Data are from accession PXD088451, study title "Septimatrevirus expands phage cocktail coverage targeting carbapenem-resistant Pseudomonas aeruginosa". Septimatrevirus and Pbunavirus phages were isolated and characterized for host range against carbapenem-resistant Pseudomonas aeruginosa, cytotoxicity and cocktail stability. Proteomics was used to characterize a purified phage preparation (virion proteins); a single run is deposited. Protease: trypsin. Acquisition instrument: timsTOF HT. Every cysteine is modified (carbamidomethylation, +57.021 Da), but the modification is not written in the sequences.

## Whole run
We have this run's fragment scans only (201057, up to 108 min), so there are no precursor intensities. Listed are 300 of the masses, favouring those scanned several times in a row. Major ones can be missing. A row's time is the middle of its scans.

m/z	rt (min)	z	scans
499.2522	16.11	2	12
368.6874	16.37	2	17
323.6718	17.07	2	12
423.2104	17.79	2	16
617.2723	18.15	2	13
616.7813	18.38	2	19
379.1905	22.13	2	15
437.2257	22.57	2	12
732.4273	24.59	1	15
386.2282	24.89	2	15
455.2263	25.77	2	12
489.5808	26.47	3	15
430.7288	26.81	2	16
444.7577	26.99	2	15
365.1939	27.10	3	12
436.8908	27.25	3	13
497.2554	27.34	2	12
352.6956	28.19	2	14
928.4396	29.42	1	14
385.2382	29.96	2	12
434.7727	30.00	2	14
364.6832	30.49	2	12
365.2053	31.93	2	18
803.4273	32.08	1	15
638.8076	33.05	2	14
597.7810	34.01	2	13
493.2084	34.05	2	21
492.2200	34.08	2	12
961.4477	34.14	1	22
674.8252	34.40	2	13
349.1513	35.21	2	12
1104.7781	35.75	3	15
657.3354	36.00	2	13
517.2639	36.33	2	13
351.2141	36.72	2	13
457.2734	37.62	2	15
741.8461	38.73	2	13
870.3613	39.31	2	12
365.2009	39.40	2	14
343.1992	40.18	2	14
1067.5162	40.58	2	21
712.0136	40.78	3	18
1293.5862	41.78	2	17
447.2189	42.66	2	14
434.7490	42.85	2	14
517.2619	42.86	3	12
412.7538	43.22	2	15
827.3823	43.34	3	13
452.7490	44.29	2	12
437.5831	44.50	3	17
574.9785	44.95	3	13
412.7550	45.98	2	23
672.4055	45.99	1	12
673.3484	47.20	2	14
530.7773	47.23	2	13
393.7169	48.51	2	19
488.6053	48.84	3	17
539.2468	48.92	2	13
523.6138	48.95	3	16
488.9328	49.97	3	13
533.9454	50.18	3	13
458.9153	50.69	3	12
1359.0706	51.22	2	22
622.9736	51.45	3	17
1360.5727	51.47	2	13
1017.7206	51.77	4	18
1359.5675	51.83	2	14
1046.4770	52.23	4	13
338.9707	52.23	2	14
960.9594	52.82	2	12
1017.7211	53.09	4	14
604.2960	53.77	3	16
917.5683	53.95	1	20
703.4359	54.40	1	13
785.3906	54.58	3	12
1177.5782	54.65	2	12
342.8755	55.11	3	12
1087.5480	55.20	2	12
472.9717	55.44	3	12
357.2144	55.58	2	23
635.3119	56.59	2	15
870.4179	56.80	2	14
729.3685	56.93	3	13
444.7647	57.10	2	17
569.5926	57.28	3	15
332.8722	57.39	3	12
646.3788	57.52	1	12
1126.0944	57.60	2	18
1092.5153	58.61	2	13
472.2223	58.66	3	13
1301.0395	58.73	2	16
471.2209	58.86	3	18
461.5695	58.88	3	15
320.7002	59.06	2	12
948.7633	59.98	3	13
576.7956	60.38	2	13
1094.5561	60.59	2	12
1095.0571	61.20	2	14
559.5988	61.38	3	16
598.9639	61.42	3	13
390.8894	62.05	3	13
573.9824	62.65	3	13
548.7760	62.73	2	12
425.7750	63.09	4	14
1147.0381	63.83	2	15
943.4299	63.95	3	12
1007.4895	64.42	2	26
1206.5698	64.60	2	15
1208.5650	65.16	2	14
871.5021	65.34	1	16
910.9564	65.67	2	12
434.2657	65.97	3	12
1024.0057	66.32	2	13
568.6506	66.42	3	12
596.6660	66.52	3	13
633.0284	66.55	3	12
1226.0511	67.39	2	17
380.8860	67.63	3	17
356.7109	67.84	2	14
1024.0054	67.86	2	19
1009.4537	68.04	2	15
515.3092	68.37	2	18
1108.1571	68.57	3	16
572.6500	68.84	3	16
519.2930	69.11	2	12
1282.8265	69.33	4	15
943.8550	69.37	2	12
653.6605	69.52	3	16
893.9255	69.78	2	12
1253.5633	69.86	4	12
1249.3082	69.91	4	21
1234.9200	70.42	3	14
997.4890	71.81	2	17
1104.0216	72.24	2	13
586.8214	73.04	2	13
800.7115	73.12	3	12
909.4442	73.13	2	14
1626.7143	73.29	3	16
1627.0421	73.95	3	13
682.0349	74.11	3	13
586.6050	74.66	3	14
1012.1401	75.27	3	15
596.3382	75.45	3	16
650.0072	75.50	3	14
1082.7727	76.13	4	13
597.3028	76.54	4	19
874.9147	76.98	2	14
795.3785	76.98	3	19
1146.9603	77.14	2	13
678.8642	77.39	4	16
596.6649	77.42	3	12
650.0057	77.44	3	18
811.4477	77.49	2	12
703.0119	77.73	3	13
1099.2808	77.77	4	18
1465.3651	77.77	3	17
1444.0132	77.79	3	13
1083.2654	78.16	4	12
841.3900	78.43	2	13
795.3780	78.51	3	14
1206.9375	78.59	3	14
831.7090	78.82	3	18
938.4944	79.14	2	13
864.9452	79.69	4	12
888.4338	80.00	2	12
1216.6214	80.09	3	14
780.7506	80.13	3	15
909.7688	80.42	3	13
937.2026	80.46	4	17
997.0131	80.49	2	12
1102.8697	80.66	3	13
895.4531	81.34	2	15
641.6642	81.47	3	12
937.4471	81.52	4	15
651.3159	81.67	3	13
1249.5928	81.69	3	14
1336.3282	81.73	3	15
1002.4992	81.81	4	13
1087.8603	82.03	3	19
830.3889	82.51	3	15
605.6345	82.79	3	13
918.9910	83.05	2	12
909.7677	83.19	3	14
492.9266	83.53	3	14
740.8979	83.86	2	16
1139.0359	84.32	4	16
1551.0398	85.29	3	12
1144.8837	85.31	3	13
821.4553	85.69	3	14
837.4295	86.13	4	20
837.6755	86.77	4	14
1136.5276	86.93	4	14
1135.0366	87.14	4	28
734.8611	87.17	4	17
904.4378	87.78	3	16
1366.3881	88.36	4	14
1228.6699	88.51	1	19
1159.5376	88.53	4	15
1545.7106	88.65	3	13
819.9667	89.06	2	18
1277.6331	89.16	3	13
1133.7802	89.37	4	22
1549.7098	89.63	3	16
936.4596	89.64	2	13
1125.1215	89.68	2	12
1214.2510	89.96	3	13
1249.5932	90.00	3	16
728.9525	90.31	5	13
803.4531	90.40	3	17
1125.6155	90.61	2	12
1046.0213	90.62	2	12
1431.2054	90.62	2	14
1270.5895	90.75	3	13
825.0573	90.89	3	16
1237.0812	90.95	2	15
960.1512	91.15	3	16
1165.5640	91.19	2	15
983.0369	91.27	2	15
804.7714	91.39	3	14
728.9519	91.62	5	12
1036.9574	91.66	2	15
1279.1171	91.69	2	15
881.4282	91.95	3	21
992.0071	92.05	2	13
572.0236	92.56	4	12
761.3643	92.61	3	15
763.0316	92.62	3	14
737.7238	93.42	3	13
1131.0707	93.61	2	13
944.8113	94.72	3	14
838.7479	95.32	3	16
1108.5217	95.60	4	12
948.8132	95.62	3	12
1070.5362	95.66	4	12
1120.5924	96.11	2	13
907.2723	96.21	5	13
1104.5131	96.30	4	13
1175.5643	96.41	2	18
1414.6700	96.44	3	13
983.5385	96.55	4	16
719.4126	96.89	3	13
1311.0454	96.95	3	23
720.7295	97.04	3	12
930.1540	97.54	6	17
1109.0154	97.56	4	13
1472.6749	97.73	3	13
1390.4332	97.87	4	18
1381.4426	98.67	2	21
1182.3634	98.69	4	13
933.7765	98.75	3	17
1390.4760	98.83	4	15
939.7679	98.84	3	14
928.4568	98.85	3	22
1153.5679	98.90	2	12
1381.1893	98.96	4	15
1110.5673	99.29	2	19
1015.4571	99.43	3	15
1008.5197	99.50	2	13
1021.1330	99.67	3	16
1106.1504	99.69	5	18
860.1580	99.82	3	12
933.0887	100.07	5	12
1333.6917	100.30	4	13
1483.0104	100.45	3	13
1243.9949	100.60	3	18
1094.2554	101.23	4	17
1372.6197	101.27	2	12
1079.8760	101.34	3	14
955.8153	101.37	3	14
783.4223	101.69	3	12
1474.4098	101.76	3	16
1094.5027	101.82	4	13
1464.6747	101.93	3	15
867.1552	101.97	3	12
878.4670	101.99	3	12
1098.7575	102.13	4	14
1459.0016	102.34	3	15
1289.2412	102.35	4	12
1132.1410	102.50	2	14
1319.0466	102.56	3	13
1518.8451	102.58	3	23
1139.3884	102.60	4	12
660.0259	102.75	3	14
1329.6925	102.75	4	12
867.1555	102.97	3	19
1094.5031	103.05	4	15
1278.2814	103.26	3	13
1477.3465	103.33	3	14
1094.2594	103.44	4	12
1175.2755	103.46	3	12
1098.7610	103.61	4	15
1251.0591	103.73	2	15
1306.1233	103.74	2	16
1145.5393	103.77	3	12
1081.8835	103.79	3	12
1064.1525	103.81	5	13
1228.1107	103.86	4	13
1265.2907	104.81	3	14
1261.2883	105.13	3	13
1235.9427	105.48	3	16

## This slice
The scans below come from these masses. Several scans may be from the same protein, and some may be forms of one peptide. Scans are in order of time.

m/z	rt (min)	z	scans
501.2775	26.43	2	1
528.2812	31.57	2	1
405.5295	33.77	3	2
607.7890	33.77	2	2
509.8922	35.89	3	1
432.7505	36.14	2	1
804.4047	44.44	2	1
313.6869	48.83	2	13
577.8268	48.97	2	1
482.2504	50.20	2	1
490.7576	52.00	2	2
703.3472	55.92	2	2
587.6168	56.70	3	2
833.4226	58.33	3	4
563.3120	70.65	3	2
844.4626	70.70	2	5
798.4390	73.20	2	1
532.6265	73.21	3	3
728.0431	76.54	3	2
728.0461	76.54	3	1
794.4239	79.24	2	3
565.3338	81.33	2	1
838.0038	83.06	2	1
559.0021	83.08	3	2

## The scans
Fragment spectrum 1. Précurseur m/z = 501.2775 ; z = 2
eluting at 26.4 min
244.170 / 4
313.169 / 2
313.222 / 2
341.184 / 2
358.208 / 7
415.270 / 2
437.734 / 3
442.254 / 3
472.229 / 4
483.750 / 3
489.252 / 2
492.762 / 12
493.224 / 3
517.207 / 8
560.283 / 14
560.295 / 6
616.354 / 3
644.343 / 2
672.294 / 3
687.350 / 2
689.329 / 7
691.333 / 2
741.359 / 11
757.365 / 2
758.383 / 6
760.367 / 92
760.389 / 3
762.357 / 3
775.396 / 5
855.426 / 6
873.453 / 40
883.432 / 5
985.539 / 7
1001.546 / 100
What it could be:
  KIAEAMNPK, 0.99
Peaks accounted for: [(244.170, "y2+"), (313.222, "b3+"), (341.184, "y3-NH3+"), (358.208, "y3+"), (472.229, "y4-NH3+"), (489.252, "y4+"), (492.762, "precursor-NH3++"), (560.283, "y5+"), (644.343, "b6+"), (672.294, "y6-NH3+"), (689.329, "y6+"), (741.359, "b7-NH3+"), (758.383, "b7+"), (760.367, "y7+"), (855.426, "b8+"), (873.453, "y8+"), (1001.546, "precursor+")]

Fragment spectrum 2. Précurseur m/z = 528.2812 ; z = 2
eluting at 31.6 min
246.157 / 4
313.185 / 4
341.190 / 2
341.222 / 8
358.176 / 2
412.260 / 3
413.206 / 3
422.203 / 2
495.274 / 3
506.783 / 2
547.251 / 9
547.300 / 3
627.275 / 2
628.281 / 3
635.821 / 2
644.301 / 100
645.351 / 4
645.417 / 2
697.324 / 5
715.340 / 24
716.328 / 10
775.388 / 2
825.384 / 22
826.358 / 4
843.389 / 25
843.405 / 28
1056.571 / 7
What it could be:
  VIQAPGDEAR, 0.99
Peaks accounted for: [(246.157, "y2+"), (341.222, "b3+"), (358.176, "y7++"), (412.260, "b4+"), (413.206, "y8-H2O++"), (422.203, "y8++"), (547.251, "y5+"), (627.275, "y6-NH3+"), (644.301, "y6+"), (697.324, "y7-H2O+"), (715.340, "y7+"), (825.384, "y8-H2O+"), (843.389, "y8+")]

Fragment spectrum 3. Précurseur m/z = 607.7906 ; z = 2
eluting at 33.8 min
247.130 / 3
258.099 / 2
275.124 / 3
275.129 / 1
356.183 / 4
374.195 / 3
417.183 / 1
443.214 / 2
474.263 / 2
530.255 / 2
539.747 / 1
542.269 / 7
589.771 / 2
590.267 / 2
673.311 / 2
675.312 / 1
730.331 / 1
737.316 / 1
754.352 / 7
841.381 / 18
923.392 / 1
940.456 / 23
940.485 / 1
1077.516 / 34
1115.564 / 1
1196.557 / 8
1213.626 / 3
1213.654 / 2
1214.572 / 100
What it could be:
  HHVSPDGFYR, 0.99
Peaks accounted for: [(247.130, "a2+"), (275.124, "b2+"), (356.183, "b3-H2O+"), (374.195, "b3+"), (443.214, "b4-H2O+"), (530.255, "y9-H2O++"), (542.269, "y4+"), (673.311, "b6+"), (730.331, "b7+"), (737.316, "y6-NH3+"), (754.352, "y6+"), (841.381, "y7+"), (940.456, "y8+"), (1077.516, "y9+"), (1214.572, "precursor+")]

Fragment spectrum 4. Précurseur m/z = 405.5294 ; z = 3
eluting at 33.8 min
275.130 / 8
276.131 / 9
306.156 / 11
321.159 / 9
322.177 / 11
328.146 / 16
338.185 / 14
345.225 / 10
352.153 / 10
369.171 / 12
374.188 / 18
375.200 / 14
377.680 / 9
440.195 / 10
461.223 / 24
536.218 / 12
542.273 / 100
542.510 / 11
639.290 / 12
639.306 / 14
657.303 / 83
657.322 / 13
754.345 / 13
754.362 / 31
Same neutral mass as scan 3, at another charge and at about the same time. Recurring here: that scan's b2+, b3+, y4+ and y6+.
What it could be:
  HHVSPDGFYR, 0.99
Peaks accounted for: [(275.130, "b2+"), (321.159, "y2-NH3+"), (328.146, "b6-H2O++"), (338.185, "y2+"), (369.171, "y6-NH3++"), (374.188, "b3+"), (377.680, "y6++"), (461.223, "b4+"), (542.273, "y4+"), (639.290, "y5-H2O+"), (657.303, "y5+"), (754.345, "y6+")]

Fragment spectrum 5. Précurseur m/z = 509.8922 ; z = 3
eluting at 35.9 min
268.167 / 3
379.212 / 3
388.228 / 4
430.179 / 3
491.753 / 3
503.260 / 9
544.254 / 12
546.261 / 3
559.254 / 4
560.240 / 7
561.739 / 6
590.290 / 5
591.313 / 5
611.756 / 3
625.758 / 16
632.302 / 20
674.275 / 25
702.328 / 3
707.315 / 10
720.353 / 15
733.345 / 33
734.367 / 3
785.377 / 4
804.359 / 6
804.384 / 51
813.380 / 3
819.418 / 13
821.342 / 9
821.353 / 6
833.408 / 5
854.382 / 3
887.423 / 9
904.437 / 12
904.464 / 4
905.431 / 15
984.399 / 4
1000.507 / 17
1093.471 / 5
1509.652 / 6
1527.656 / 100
What it could be:
  TREGN(+0.98)DFYHEMK, 0.80
Peaks accounted for: [(544.254, "y4+"), (559.254, "b5+"), (625.758, "b10++"), (674.275, "b6+"), (707.315, "y5+"), (821.342, "b7+"), (854.382, "y6+"), (984.399, "b8+"), (1527.656, "precursor+")]

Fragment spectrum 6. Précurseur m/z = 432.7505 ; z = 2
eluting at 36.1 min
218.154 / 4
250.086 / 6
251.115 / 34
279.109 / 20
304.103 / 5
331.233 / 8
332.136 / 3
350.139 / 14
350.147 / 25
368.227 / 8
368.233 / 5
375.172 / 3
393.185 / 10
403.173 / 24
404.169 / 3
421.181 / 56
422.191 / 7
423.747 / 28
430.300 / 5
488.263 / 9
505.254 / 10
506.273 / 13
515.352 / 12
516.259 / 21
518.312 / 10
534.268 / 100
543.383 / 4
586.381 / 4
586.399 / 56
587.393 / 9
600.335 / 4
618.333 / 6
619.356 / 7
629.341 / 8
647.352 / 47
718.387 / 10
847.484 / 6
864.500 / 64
What it could be:
  LGM(+31.99)SLLAK, 0.35
  RVYVEAK, 0.10
Fragments explained for the first candidate: [(218.154, "y2+"), (331.233, "y3+"), (393.185, "a4+"), (403.173, "b4-H2O+"), (421.181, "b4+"), (423.747, "precursor-H2O++"), (506.273, "a5+"), (516.259, "b5-H2O+"), (534.268, "b5+"), (619.356, "a6+"), (629.341, "b6-H2O+"), (647.352, "b6+"), (718.387, "b7+"), (864.500, "precursor+")]

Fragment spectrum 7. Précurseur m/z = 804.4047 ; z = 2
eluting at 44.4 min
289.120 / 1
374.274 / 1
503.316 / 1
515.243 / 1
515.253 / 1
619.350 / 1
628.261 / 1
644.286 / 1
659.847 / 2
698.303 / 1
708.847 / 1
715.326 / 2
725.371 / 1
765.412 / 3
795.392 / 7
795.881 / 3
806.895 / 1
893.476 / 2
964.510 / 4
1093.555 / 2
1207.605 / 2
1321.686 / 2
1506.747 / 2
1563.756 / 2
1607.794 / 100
What it could be:
  TGELNEAQFDEKVK, 0.99
Peaks accounted for: [(374.274, "y3+"), (503.316, "y4+"), (515.243, "b5+"), (644.286, "b6+"), (698.303, "b7-NH3+"), (715.326, "b7+"), (725.371, "y12++"), (765.412, "y6+"), (795.392, "precursor-H2O++"), (795.881, "precursor-NH3++"), (893.476, "y7+"), (964.510, "y8+"), (1093.555, "y9+"), (1207.605, "y10+"), (1506.747, "y13+"), (1607.794, "precursor+")]

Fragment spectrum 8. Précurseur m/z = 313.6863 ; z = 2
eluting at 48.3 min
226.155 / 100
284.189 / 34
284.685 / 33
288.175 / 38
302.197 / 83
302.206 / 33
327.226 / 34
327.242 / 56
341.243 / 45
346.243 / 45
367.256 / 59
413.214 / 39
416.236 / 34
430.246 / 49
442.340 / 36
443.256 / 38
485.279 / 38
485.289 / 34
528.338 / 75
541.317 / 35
What it could be: unidentified

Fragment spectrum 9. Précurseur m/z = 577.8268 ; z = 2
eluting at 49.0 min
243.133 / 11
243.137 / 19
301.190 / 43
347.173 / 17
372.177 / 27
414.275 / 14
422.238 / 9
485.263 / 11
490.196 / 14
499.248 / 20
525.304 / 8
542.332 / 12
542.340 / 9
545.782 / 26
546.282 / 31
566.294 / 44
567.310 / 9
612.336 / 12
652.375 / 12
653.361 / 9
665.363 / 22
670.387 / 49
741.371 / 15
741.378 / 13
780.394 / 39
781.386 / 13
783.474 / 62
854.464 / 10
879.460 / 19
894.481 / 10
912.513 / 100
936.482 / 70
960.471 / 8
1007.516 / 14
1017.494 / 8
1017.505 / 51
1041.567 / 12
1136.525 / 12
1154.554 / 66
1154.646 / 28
What it could be:
  LEELQQLPGK, 0.99
Peaks accounted for: [(243.133, "b2+"), (301.190, "y3+"), (372.177, "b3+"), (414.275, "y4+"), (485.263, "b4+"), (525.304, "y5-NH3+"), (542.332, "y5+"), (653.361, "y6-NH3+"), (670.387, "y6+"), (741.378, "b6+"), (783.474, "y7+"), (854.464, "b7+"), (912.513, "y8+"), (1041.567, "y9+"), (1154.646, "precursor+")]
Probable second peptide in the scan: M(+15.99)AGVDVGSFQK (2+), giving y3+ 422.238, b5+ 490.196, y5+ 566.294, y6+ 665.363, y7+ 780.394, y8+ 879.460, y9+ 936.482, y10+ 1007.516

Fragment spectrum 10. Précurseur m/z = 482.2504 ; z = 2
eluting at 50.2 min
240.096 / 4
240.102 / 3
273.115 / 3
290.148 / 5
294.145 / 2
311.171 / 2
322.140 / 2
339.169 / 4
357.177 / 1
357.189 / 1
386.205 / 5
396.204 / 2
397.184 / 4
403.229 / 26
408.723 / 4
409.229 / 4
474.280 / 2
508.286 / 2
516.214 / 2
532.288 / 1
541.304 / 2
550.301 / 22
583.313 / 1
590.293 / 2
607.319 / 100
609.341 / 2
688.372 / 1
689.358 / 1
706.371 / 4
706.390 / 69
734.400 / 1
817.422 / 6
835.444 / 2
What it could be:
  EQVGFLDR, 0.99
Peaks accounted for: [(240.096, "b2-H2O+"), (273.115, "y2-NH3+"), (290.148, "y2+"), (339.169, "b3-H2O+"), (357.177, "b3+"), (386.205, "y3-NH3+"), (403.229, "y3+"), (408.723, "y7-H2O++"), (532.288, "y4-H2O+"), (550.301, "y4+"), (590.293, "y5-NH3+"), (607.319, "y5+"), (688.372, "y6-H2O+"), (689.358, "y6-NH3+"), (706.390, "y6+"), (817.422, "y7-NH3+")]

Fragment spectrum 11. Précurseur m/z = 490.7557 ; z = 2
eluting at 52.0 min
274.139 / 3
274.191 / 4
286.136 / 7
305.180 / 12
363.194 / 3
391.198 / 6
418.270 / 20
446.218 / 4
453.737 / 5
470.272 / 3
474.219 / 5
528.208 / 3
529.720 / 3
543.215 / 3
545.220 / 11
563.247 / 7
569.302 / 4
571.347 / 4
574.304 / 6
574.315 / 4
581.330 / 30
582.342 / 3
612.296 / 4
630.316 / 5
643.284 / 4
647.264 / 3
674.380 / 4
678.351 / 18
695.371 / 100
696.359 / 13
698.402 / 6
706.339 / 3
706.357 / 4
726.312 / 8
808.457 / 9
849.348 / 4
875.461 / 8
What it could be:
  DGLNYLTGK, 0.99
Peaks accounted for: [(286.136, "b3+"), (305.180, "y3+"), (391.198, "LNY internal"), (418.270, "y4+"), (563.247, "b5+"), (581.330, "y5+"), (678.351, "y6-NH3+"), (695.371, "y6+"), (808.457, "y7+")]

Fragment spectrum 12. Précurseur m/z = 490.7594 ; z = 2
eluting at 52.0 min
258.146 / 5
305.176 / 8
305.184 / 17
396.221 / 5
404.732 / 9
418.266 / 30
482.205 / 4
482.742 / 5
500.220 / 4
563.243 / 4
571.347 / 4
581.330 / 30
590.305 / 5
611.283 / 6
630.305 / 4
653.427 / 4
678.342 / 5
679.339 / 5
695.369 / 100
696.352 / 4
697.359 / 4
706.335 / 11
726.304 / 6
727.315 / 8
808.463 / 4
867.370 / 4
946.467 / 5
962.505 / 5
Same precursor as scan 11 and at about the same time. Shared peaks include scan 11's b5+, y3+, y4+, y5+, y6+ and y7+.
What it could be:
  DGLNYLTGK, 0.99
Peaks accounted for: [(258.146, "a3+"), (305.184, "y3+"), (396.221, "y7-NH3++"), (404.732, "y7++"), (418.266, "y4+"), (563.243, "b5+"), (581.330, "y5+"), (678.342, "y6-NH3+"), (695.369, "y6+"), (808.463, "y7+")]

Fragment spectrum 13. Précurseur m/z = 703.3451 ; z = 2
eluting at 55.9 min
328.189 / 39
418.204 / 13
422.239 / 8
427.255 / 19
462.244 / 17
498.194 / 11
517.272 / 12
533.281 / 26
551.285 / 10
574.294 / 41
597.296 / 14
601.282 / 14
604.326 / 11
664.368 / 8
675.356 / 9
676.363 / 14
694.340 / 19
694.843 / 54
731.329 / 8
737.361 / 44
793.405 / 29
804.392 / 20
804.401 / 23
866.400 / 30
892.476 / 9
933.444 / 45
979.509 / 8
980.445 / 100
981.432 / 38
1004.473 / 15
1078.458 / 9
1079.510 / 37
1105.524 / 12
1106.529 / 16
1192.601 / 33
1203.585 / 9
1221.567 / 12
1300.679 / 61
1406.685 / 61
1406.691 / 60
What it could be:
  ALDTAEEAAAWTR selected as M+1, 0.99
Peaks accounted for: [(462.244, "y3+"), (533.281, "y4+"), (601.282, "b6+"), (604.326, "y5+"), (675.356, "y6+"), (676.363, "y6+ isotope"), (804.401, "y7+"), (933.444, "y8+"), (1004.473, "y9+"), (1105.524, "y10+"), (1106.529, "y10+ isotope")]

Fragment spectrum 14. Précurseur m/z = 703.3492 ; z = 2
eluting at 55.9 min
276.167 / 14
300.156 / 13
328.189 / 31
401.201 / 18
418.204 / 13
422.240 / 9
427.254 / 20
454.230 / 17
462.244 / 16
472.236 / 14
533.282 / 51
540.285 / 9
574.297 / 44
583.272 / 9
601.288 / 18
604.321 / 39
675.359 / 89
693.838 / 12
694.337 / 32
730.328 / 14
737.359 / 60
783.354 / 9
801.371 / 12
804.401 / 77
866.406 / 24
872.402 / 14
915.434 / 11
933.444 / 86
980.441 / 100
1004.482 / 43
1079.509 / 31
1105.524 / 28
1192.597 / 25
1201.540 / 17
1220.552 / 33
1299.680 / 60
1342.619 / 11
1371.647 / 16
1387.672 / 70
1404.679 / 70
What it could be:
  ALDTAEEAAAWTR selected as M+1, 0.99
Peaks accounted for: [(276.167, "y2+"), (300.156, "b3+"), (401.201, "b4+"), (454.230, "b5-H2O+"), (462.244, "y3+"), (472.236, "b5+"), (533.282, "y4+"), (583.272, "b6-H2O+"), (601.288, "b6+"), (604.321, "y5+"), (675.359, "y6+"), (693.838, "precursor-H2O++"), (694.337, "precursor-NH3++"), (730.328, "b7+"), (783.354, "b8-H2O+"), (801.371, "b8+"), (804.401, "y7+"), (872.402, "b9+"), (915.434, "y8-H2O+"), (933.444, "y8+"), (1004.482, "y9+"), (1105.524, "y10+"), (1220.552, "y11+"), (1404.679, "precursor+")]

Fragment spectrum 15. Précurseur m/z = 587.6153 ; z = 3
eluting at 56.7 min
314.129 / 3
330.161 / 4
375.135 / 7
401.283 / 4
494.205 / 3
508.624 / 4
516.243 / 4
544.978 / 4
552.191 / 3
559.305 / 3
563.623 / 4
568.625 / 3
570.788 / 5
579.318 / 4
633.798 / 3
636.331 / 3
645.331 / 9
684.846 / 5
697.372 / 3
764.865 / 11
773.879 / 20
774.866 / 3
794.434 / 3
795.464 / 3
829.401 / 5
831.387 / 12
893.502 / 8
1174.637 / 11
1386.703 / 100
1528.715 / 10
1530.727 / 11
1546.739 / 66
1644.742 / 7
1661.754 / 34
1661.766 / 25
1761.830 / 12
What it could be:
  VDCPDGSHVETYLLR, 0.99
Peaks accounted for: [(375.135, "b3+"), (401.283, "y3+"), (494.205, "PDGSH internal"), (559.305, "y9++"), (636.331, "y11-H2O++"), (645.331, "y11++"), (684.846, "y12-H2O++"), (764.865, "y13-H2O++"), (773.879, "y13++"), (794.434, "y6+"), (831.387, "y14++"), (893.502, "y7+"), (1174.637, "y10+"), (1386.703, "y12+"), (1528.715, "y13-H2O+"), (1546.739, "y13+"), (1644.742, "y14-NH3+"), (1661.754, "y14+")]

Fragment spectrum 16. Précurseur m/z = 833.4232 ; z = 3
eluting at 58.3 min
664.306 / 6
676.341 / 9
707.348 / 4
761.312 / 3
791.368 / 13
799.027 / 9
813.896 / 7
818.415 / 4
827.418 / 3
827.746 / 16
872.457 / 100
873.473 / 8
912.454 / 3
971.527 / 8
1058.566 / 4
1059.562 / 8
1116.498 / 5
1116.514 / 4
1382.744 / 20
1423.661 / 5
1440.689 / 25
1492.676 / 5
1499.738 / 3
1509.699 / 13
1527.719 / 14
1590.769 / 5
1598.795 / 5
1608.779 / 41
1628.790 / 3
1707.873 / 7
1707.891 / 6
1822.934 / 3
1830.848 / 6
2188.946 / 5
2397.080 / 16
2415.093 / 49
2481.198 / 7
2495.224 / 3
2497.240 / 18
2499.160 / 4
What it could be:
  RDFSVADPNNPNLSVPVGQQTSR, 0.90
Peaks accounted for: [(664.306, "b12++"), (676.341, "b6+"), (791.368, "b7+"), (813.896, "b15++"), (827.418, "precursor-H2O+++"), (827.746, "precursor-NH3+++"), (872.457, "y8+"), (971.527, "y9+"), (1058.566, "y10+"), (1116.514, "b10+"), (1382.744, "y13+"), (1423.661, "b13-NH3+"), (1440.689, "b13+"), (1509.699, "b14-H2O+"), (1527.719, "b14+"), (1608.779, "b15-H2O+"), (1707.873, "y16+")]

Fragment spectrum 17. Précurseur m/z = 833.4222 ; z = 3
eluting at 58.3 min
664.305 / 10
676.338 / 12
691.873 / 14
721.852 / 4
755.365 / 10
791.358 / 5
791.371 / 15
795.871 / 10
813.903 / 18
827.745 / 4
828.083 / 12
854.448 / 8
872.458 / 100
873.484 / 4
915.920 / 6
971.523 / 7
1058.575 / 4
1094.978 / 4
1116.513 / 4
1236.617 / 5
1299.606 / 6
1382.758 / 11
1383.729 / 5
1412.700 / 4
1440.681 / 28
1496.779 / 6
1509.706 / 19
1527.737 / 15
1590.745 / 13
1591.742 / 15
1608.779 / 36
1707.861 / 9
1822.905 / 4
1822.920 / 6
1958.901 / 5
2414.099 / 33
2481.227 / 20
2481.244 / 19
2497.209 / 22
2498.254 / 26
The same precursor as scan 16 and at about the same time. The peaks in common include that scan's b13+, b14+, b15++, y8+, y9+, y10+, y13+ and y16+.
What it could be:
  RDFSVADPNNPNLSVPVGQQTSR, 0.90
Peaks accounted for: [(664.305, "b12++"), (676.338, "b6+"), (691.873, "y13++"), (755.365, "b14-H2O++"), (791.371, "b7+"), (813.903, "b15++"), (827.745, "precursor-NH3+++"), (828.083, "precursor-NH3+++ isotope"), (854.448, "y16++"), (872.458, "y8+"), (971.523, "y9+"), (1058.575, "y10+"), (1116.513, "b10+"), (1382.758, "y13+"), (1412.700, "a13+"), (1440.681, "b13+"), (1496.779, "y14+"), (1509.706, "b14-H2O+"), (1527.737, "b14+"), (1608.779, "b15-H2O+"), (1707.861, "y16+"), (1822.905, "b17+"), (2498.254, "precursor+")]

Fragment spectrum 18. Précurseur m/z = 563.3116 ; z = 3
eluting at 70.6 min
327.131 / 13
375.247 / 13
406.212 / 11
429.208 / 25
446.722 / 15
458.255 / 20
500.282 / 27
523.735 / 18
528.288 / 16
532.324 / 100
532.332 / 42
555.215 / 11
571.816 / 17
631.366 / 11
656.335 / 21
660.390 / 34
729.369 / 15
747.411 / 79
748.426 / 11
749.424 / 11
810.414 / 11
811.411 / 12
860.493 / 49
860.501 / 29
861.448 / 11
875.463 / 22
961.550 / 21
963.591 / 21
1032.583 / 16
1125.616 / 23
What it could be:
  NSQVVQATLSQPLFR, 0.99
Peaks accounted for: [(429.208, "b4+"), (500.282, "a5+"), (528.288, "b5+"), (532.324, "y4+"), (571.816, "y10-H2O++"), (656.335, "b6+"), (660.390, "y5+"), (747.411, "y6+"), (810.414, "b8-H2O+"), (860.501, "y7+"), (961.550, "y8+"), (1032.583, "y9+")]

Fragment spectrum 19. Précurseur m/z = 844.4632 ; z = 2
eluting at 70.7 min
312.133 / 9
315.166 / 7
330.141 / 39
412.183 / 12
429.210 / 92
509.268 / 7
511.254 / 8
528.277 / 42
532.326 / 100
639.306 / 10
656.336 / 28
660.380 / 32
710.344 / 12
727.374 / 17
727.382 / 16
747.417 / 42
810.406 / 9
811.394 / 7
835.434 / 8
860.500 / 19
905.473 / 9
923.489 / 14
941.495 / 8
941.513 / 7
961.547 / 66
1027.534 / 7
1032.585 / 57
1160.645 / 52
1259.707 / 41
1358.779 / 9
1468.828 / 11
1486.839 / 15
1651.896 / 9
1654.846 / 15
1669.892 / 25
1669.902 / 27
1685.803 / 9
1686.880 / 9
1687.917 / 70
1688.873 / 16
Same neutral mass as scan 18, at another charge and at about the same time. Shared peaks include that scan's b5+, b6+, y4+, y5+, y6+, y7+, y8+ and y9+.
What it could be:
  NSQVVQATLSQPLFR, 0.99
Peaks accounted for: [(312.133, "b3-H2O+"), (315.166, "SQV internal"), (330.141, "b3+"), (412.183, "b4-NH3+"), (429.210, "b4+"), (511.254, "b5-NH3+"), (528.277, "b5+"), (532.326, "y4+"), (639.306, "b6-NH3+"), (656.336, "b6+"), (660.380, "y5+"), (710.344, "b7-NH3+"), (727.374, "b7+"), (747.417, "y6+"), (810.406, "b8-H2O+"), (811.394, "b8-NH3+"), (860.500, "y7+"), (923.489, "b9-H2O+"), (941.513, "b9+"), (961.547, "y8+"), (1032.585, "y9+"), (1160.645, "y10+"), (1259.707, "y11+"), (1358.779, "y12+"), (1468.828, "y13-H2O+"), (1486.839, "y13+"), (1687.917, "precursor+")]

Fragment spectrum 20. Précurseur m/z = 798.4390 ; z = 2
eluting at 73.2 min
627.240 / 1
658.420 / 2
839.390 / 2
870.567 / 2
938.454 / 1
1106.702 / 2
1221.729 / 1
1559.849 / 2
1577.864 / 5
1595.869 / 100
What it could be:
  GTESDHVLVLIDGIK, 0.90
Peaks accounted for: [(627.240, "b6+"), (658.420, "y6+"), (839.390, "b8+"), (870.567, "y8+"), (938.454, "b9+"), (1106.702, "y10+"), (1221.729, "y11+"), (1595.869, "precursor+")]

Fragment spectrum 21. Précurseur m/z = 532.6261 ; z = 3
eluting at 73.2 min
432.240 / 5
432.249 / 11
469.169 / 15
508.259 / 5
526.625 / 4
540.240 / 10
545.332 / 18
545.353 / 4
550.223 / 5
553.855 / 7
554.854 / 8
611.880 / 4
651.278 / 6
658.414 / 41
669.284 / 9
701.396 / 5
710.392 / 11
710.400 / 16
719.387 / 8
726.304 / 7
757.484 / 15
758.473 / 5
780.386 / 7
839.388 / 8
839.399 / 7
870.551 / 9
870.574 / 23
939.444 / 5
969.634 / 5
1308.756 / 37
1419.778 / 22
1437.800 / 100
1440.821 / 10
Same neutral mass as scan 20, at another charge and at about the same time. Shared peaks include that scan's b8+, y6+ and y8+.
What it could be:
  GTESDHVLVLIDGIK, 0.99
Peaks accounted for: [(432.249, "y4+"), (469.169, "ESDH internal"), (526.625, "precursor-H2O+++"), (545.332, "y5+"), (553.855, "y10++"), (658.414, "y6+"), (710.392, "y13-H2O++"), (719.387, "y13++"), (726.304, "b7+"), (757.484, "y7+"), (839.388, "b8+"), (870.574, "y8+"), (969.634, "y9+"), (1308.756, "y12+"), (1419.778, "y13-H2O+"), (1437.800, "y13+")]

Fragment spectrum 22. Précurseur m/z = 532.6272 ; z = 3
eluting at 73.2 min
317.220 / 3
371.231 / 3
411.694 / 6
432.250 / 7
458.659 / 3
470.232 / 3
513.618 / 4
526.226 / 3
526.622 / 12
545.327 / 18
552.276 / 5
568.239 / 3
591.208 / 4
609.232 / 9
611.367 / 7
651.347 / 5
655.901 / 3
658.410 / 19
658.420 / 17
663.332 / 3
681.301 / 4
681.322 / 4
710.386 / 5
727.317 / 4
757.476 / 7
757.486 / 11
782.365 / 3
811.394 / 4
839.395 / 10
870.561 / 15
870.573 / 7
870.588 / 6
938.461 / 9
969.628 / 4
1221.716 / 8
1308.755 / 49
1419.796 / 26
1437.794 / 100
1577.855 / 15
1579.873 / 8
The same precursor as scan 21 and at about the same time. Shared peaks include that scan's y4+, y5+, y6+, y7+, y8+, y9+, y12+ and y13+.
What it could be:
  GTESDHVLVLIDGIK, 0.99
Peaks accounted for: [(317.220, "y3+"), (432.250, "y4+"), (513.618, "y14+++"), (526.622, "precursor-H2O+++"), (545.327, "y5+"), (609.232, "b6-H2O+"), (611.367, "y11++"), (658.410, "y6+"), (710.386, "y13-H2O++"), (757.486, "y7+"), (811.394, "a8+"), (839.395, "b8+"), (870.561, "y8+"), (938.461, "b9+"), (969.628, "y9+"), (1221.716, "y11+"), (1308.755, "y12+"), (1419.796, "y13-H2O+"), (1437.794, "y13+")]

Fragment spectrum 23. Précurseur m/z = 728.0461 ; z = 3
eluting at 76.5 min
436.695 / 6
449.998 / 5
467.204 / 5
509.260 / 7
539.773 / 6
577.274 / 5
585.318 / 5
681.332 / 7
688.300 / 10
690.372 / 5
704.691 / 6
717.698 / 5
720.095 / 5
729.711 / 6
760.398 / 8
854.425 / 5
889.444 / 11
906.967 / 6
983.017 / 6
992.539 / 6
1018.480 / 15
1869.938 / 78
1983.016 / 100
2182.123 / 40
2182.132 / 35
What it could be:
  AQLGN(+0.98)GKPVANLEEALDWQK, 0.70
  AQLGNGKPVAN(+0.98)LEEALDWQK, 0.15
Fragments explained for the first candidate: [(760.398, "y6+"), (889.444, "y7+"), (906.967, "y16++"), (983.017, "y18-H2O++"), (1018.480, "y8+"), (1869.938, "y17+"), (1983.016, "y18+"), (2182.123, "precursor+")]

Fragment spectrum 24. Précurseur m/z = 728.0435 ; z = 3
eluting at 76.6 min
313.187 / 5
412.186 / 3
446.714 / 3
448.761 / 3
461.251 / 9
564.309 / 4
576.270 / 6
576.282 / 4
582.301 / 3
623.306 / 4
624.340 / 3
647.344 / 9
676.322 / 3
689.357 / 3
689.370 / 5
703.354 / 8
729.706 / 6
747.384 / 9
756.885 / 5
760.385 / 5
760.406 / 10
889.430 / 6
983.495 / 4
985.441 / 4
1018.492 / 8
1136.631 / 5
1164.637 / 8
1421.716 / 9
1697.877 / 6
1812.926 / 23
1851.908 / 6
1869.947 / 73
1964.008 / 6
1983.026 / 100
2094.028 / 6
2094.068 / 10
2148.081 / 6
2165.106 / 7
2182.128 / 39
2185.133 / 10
What it could be:
  AQLGN(+0.98)GKPVANLEEALDWQK, 0.95
Peaks accounted for: [(313.187, "b3+"), (461.251, "y3+"), (576.282, "y4+"), (623.306, "y10++"), (624.340, "PVANLE internal"), (647.344, "b13++"), (689.357, "y5+"), (703.354, "b14-NH3++"), (747.384, "b15++"), (756.885, "y13++"), (760.406, "y6+"), (889.430, "y7+"), (983.495, "y18-NH3++"), (1018.492, "y8+"), (1164.637, "b12+"), (1697.877, "y15+"), (1812.926, "y16+"), (1851.908, "y17-H2O+"), (1869.947, "y17+"), (1983.026, "y18+"), (2094.068, "y19-NH3+"), (2182.128, "precursor+")]

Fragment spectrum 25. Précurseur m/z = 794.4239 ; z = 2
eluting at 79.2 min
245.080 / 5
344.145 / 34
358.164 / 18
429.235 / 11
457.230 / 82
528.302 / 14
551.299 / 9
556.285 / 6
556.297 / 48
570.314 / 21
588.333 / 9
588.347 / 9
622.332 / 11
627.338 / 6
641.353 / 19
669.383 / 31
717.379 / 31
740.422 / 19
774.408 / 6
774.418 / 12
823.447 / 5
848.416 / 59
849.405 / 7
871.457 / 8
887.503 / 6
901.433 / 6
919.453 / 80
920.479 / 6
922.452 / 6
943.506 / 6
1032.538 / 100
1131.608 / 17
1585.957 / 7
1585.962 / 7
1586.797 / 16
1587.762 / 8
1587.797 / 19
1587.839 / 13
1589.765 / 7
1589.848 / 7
What it could be:
  VDELVIAMEQEAIK, 0.99
Peaks accounted for: [(344.145, "b3+"), (358.164, "DEL internal"), (429.235, "a4+"), (457.230, "b4+"), (528.302, "a5+"), (556.297, "b5+"), (588.333, "y5+"), (669.383, "b6+"), (717.379, "y6+"), (740.422, "b7+"), (848.416, "y7+"), (871.457, "b8+"), (901.433, "y8-H2O+"), (919.453, "y8+"), (1032.538, "y9+"), (1131.608, "y10+"), (1587.839, "precursor+")]

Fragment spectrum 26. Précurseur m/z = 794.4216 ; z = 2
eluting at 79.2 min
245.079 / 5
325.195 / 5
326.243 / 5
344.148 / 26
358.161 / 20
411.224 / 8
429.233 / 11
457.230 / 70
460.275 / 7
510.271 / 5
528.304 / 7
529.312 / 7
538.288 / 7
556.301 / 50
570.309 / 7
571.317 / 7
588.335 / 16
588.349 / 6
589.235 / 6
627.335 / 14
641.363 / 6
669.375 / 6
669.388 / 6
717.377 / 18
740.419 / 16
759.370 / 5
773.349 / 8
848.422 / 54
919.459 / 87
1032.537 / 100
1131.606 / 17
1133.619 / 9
Same precursor as scan 25 and at about the same time. Recurring here: scan 25's b6+, b7+, y5+, y6+, y7+, y8+, y9+ and y10+.
What it could be:
  VDELVIAMEQEAIK, 0.99
Peaks accounted for: [(245.079, "DE internal"), (326.243, "LVI internal"), (344.148, "b3+"), (358.161, "DEL internal"), (429.233, "a4+"), (457.230, "b4+"), (460.275, "y4+"), (528.304, "a5+"), (538.288, "b5-H2O+"), (556.301, "b5+"), (571.317, "y5-NH3+"), (588.335, "y5+"), (669.388, "b6+"), (717.377, "y6+"), (740.419, "b7+"), (848.422, "y7+"), (919.459, "y8+"), (1032.537, "y9+"), (1131.606, "y10+")]

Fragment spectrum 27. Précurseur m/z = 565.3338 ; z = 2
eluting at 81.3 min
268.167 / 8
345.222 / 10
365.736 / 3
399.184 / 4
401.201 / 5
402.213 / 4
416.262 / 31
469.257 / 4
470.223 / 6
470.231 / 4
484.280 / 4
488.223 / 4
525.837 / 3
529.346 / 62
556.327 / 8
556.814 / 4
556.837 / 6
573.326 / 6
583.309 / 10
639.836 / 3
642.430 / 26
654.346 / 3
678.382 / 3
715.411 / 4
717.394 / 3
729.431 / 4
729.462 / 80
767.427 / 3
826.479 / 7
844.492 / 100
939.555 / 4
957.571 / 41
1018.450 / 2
What it could be:
  ATLDSLLAGIR, 0.99
Peaks accounted for: [(268.167, "b3-H2O+"), (345.222, "y3+"), (401.201, "b4+"), (416.262, "y4+"), (470.223, "b5-H2O+"), (529.346, "y5+"), (556.327, "precursor-H2O++"), (556.814, "precursor-NH3++"), (583.309, "b6-H2O+"), (642.430, "y6+"), (729.462, "y7+"), (767.427, "b8-H2O+"), (826.479, "y8-H2O+"), (844.492, "y8+"), (939.555, "y9-H2O+"), (957.571, "y9+")]

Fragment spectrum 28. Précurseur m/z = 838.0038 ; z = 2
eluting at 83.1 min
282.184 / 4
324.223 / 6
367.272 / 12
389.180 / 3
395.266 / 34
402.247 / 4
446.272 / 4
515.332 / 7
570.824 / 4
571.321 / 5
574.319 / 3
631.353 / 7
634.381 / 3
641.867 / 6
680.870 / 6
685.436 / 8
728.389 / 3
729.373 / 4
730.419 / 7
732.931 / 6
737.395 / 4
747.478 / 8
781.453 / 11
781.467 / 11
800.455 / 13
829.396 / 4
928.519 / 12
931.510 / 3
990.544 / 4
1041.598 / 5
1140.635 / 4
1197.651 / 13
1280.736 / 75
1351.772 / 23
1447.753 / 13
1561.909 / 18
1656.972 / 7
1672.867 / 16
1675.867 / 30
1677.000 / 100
What it could be:
  LPLAPAALQDAVLVQR, 0.99
Peaks accounted for: [(282.184, "PLA internal"), (324.223, "b3+"), (367.272, "a4+"), (395.266, "b4+"), (402.247, "y3+"), (515.332, "y4+"), (685.436, "y6+"), (732.931, "y14++"), (747.478, "b8+"), (781.453, "y15++"), (800.455, "y7+"), (928.519, "y8+"), (1041.598, "y9+"), (1280.736, "y12+"), (1351.772, "y13+"), (1561.909, "y15+")]
Probable second peptide in the scan: EVSYGPLEAVGQALSR (2+), giving y4+ 446.272, y6+ 631.353, y7+ 730.419, y11+ 1140.635, y14+ 1447.753

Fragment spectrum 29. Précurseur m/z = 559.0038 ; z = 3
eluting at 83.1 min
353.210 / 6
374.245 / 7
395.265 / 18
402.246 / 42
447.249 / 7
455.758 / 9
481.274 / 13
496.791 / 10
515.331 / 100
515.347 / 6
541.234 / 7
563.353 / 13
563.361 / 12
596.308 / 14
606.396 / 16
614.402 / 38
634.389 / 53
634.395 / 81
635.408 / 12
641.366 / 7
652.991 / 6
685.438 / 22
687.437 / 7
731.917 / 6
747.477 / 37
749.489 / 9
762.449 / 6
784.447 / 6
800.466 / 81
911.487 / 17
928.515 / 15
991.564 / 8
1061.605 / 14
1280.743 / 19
The same neutral mass as scan 28, in a different charge state and at about the same time. Recurring here: that scan's b4+, b8+, y3+, y4+, y6+, y7+, y8+ and y12+.
What it could be:
  LPLAPAALQDAVLVQR, 0.99
Peaks accounted for: [(395.265, "b4+"), (402.246, "y3+"), (455.758, "y8-H2O++"), (515.331, "y4+"), (563.353, "b6+"), (596.308, "PAALQD internal"), (606.396, "a7+"), (614.402, "y5+"), (634.395, "b7+"), (685.438, "y6+"), (747.477, "b8+"), (800.466, "y7+"), (911.487, "y8-NH3+"), (928.515, "y8+"), (1061.605, "b11+"), (1280.743, "y12+")]

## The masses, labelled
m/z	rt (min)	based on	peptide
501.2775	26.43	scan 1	KIAEAMNPK
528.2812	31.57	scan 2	VIQAPGDEAR
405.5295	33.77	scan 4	HHVSPDGFYR
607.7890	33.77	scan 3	HHVSPDGFYR
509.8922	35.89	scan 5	TREGN(+0.98)DFYHEMK (uncertain)
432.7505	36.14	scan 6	LGM(+31.99)SLLAK (only a guess)
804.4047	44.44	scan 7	TGELNEAQFDEKVK
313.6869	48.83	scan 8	unlabelled
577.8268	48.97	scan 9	LEELQQLPGK
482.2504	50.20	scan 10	EQVGFLDR
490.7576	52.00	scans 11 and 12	DGLNYLTGK
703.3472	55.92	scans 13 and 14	ALDTAEEAAAWTR selected as M+1
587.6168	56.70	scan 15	VDCPDGSHVETYLLR
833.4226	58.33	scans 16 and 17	RDFSVADPNNPNLSVPVGQQTSR
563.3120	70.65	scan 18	NSQVVQATLSQPLFR
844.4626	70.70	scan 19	NSQVVQATLSQPLFR
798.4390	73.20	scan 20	GTESDHVLVLIDGIK
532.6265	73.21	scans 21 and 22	GTESDHVLVLIDGIK
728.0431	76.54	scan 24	AQLGN(+0.98)GKPVANLEEALDWQK
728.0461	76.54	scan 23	AQLGN(+0.98)GKPVANLEEALDWQK (uncertain)
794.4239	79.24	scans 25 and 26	VDELVIAMEQEAIK
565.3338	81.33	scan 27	ATLDSLLAGIR
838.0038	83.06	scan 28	LPLAPAALQDAVLVQR
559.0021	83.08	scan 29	LPLAPAALQDAVLVQR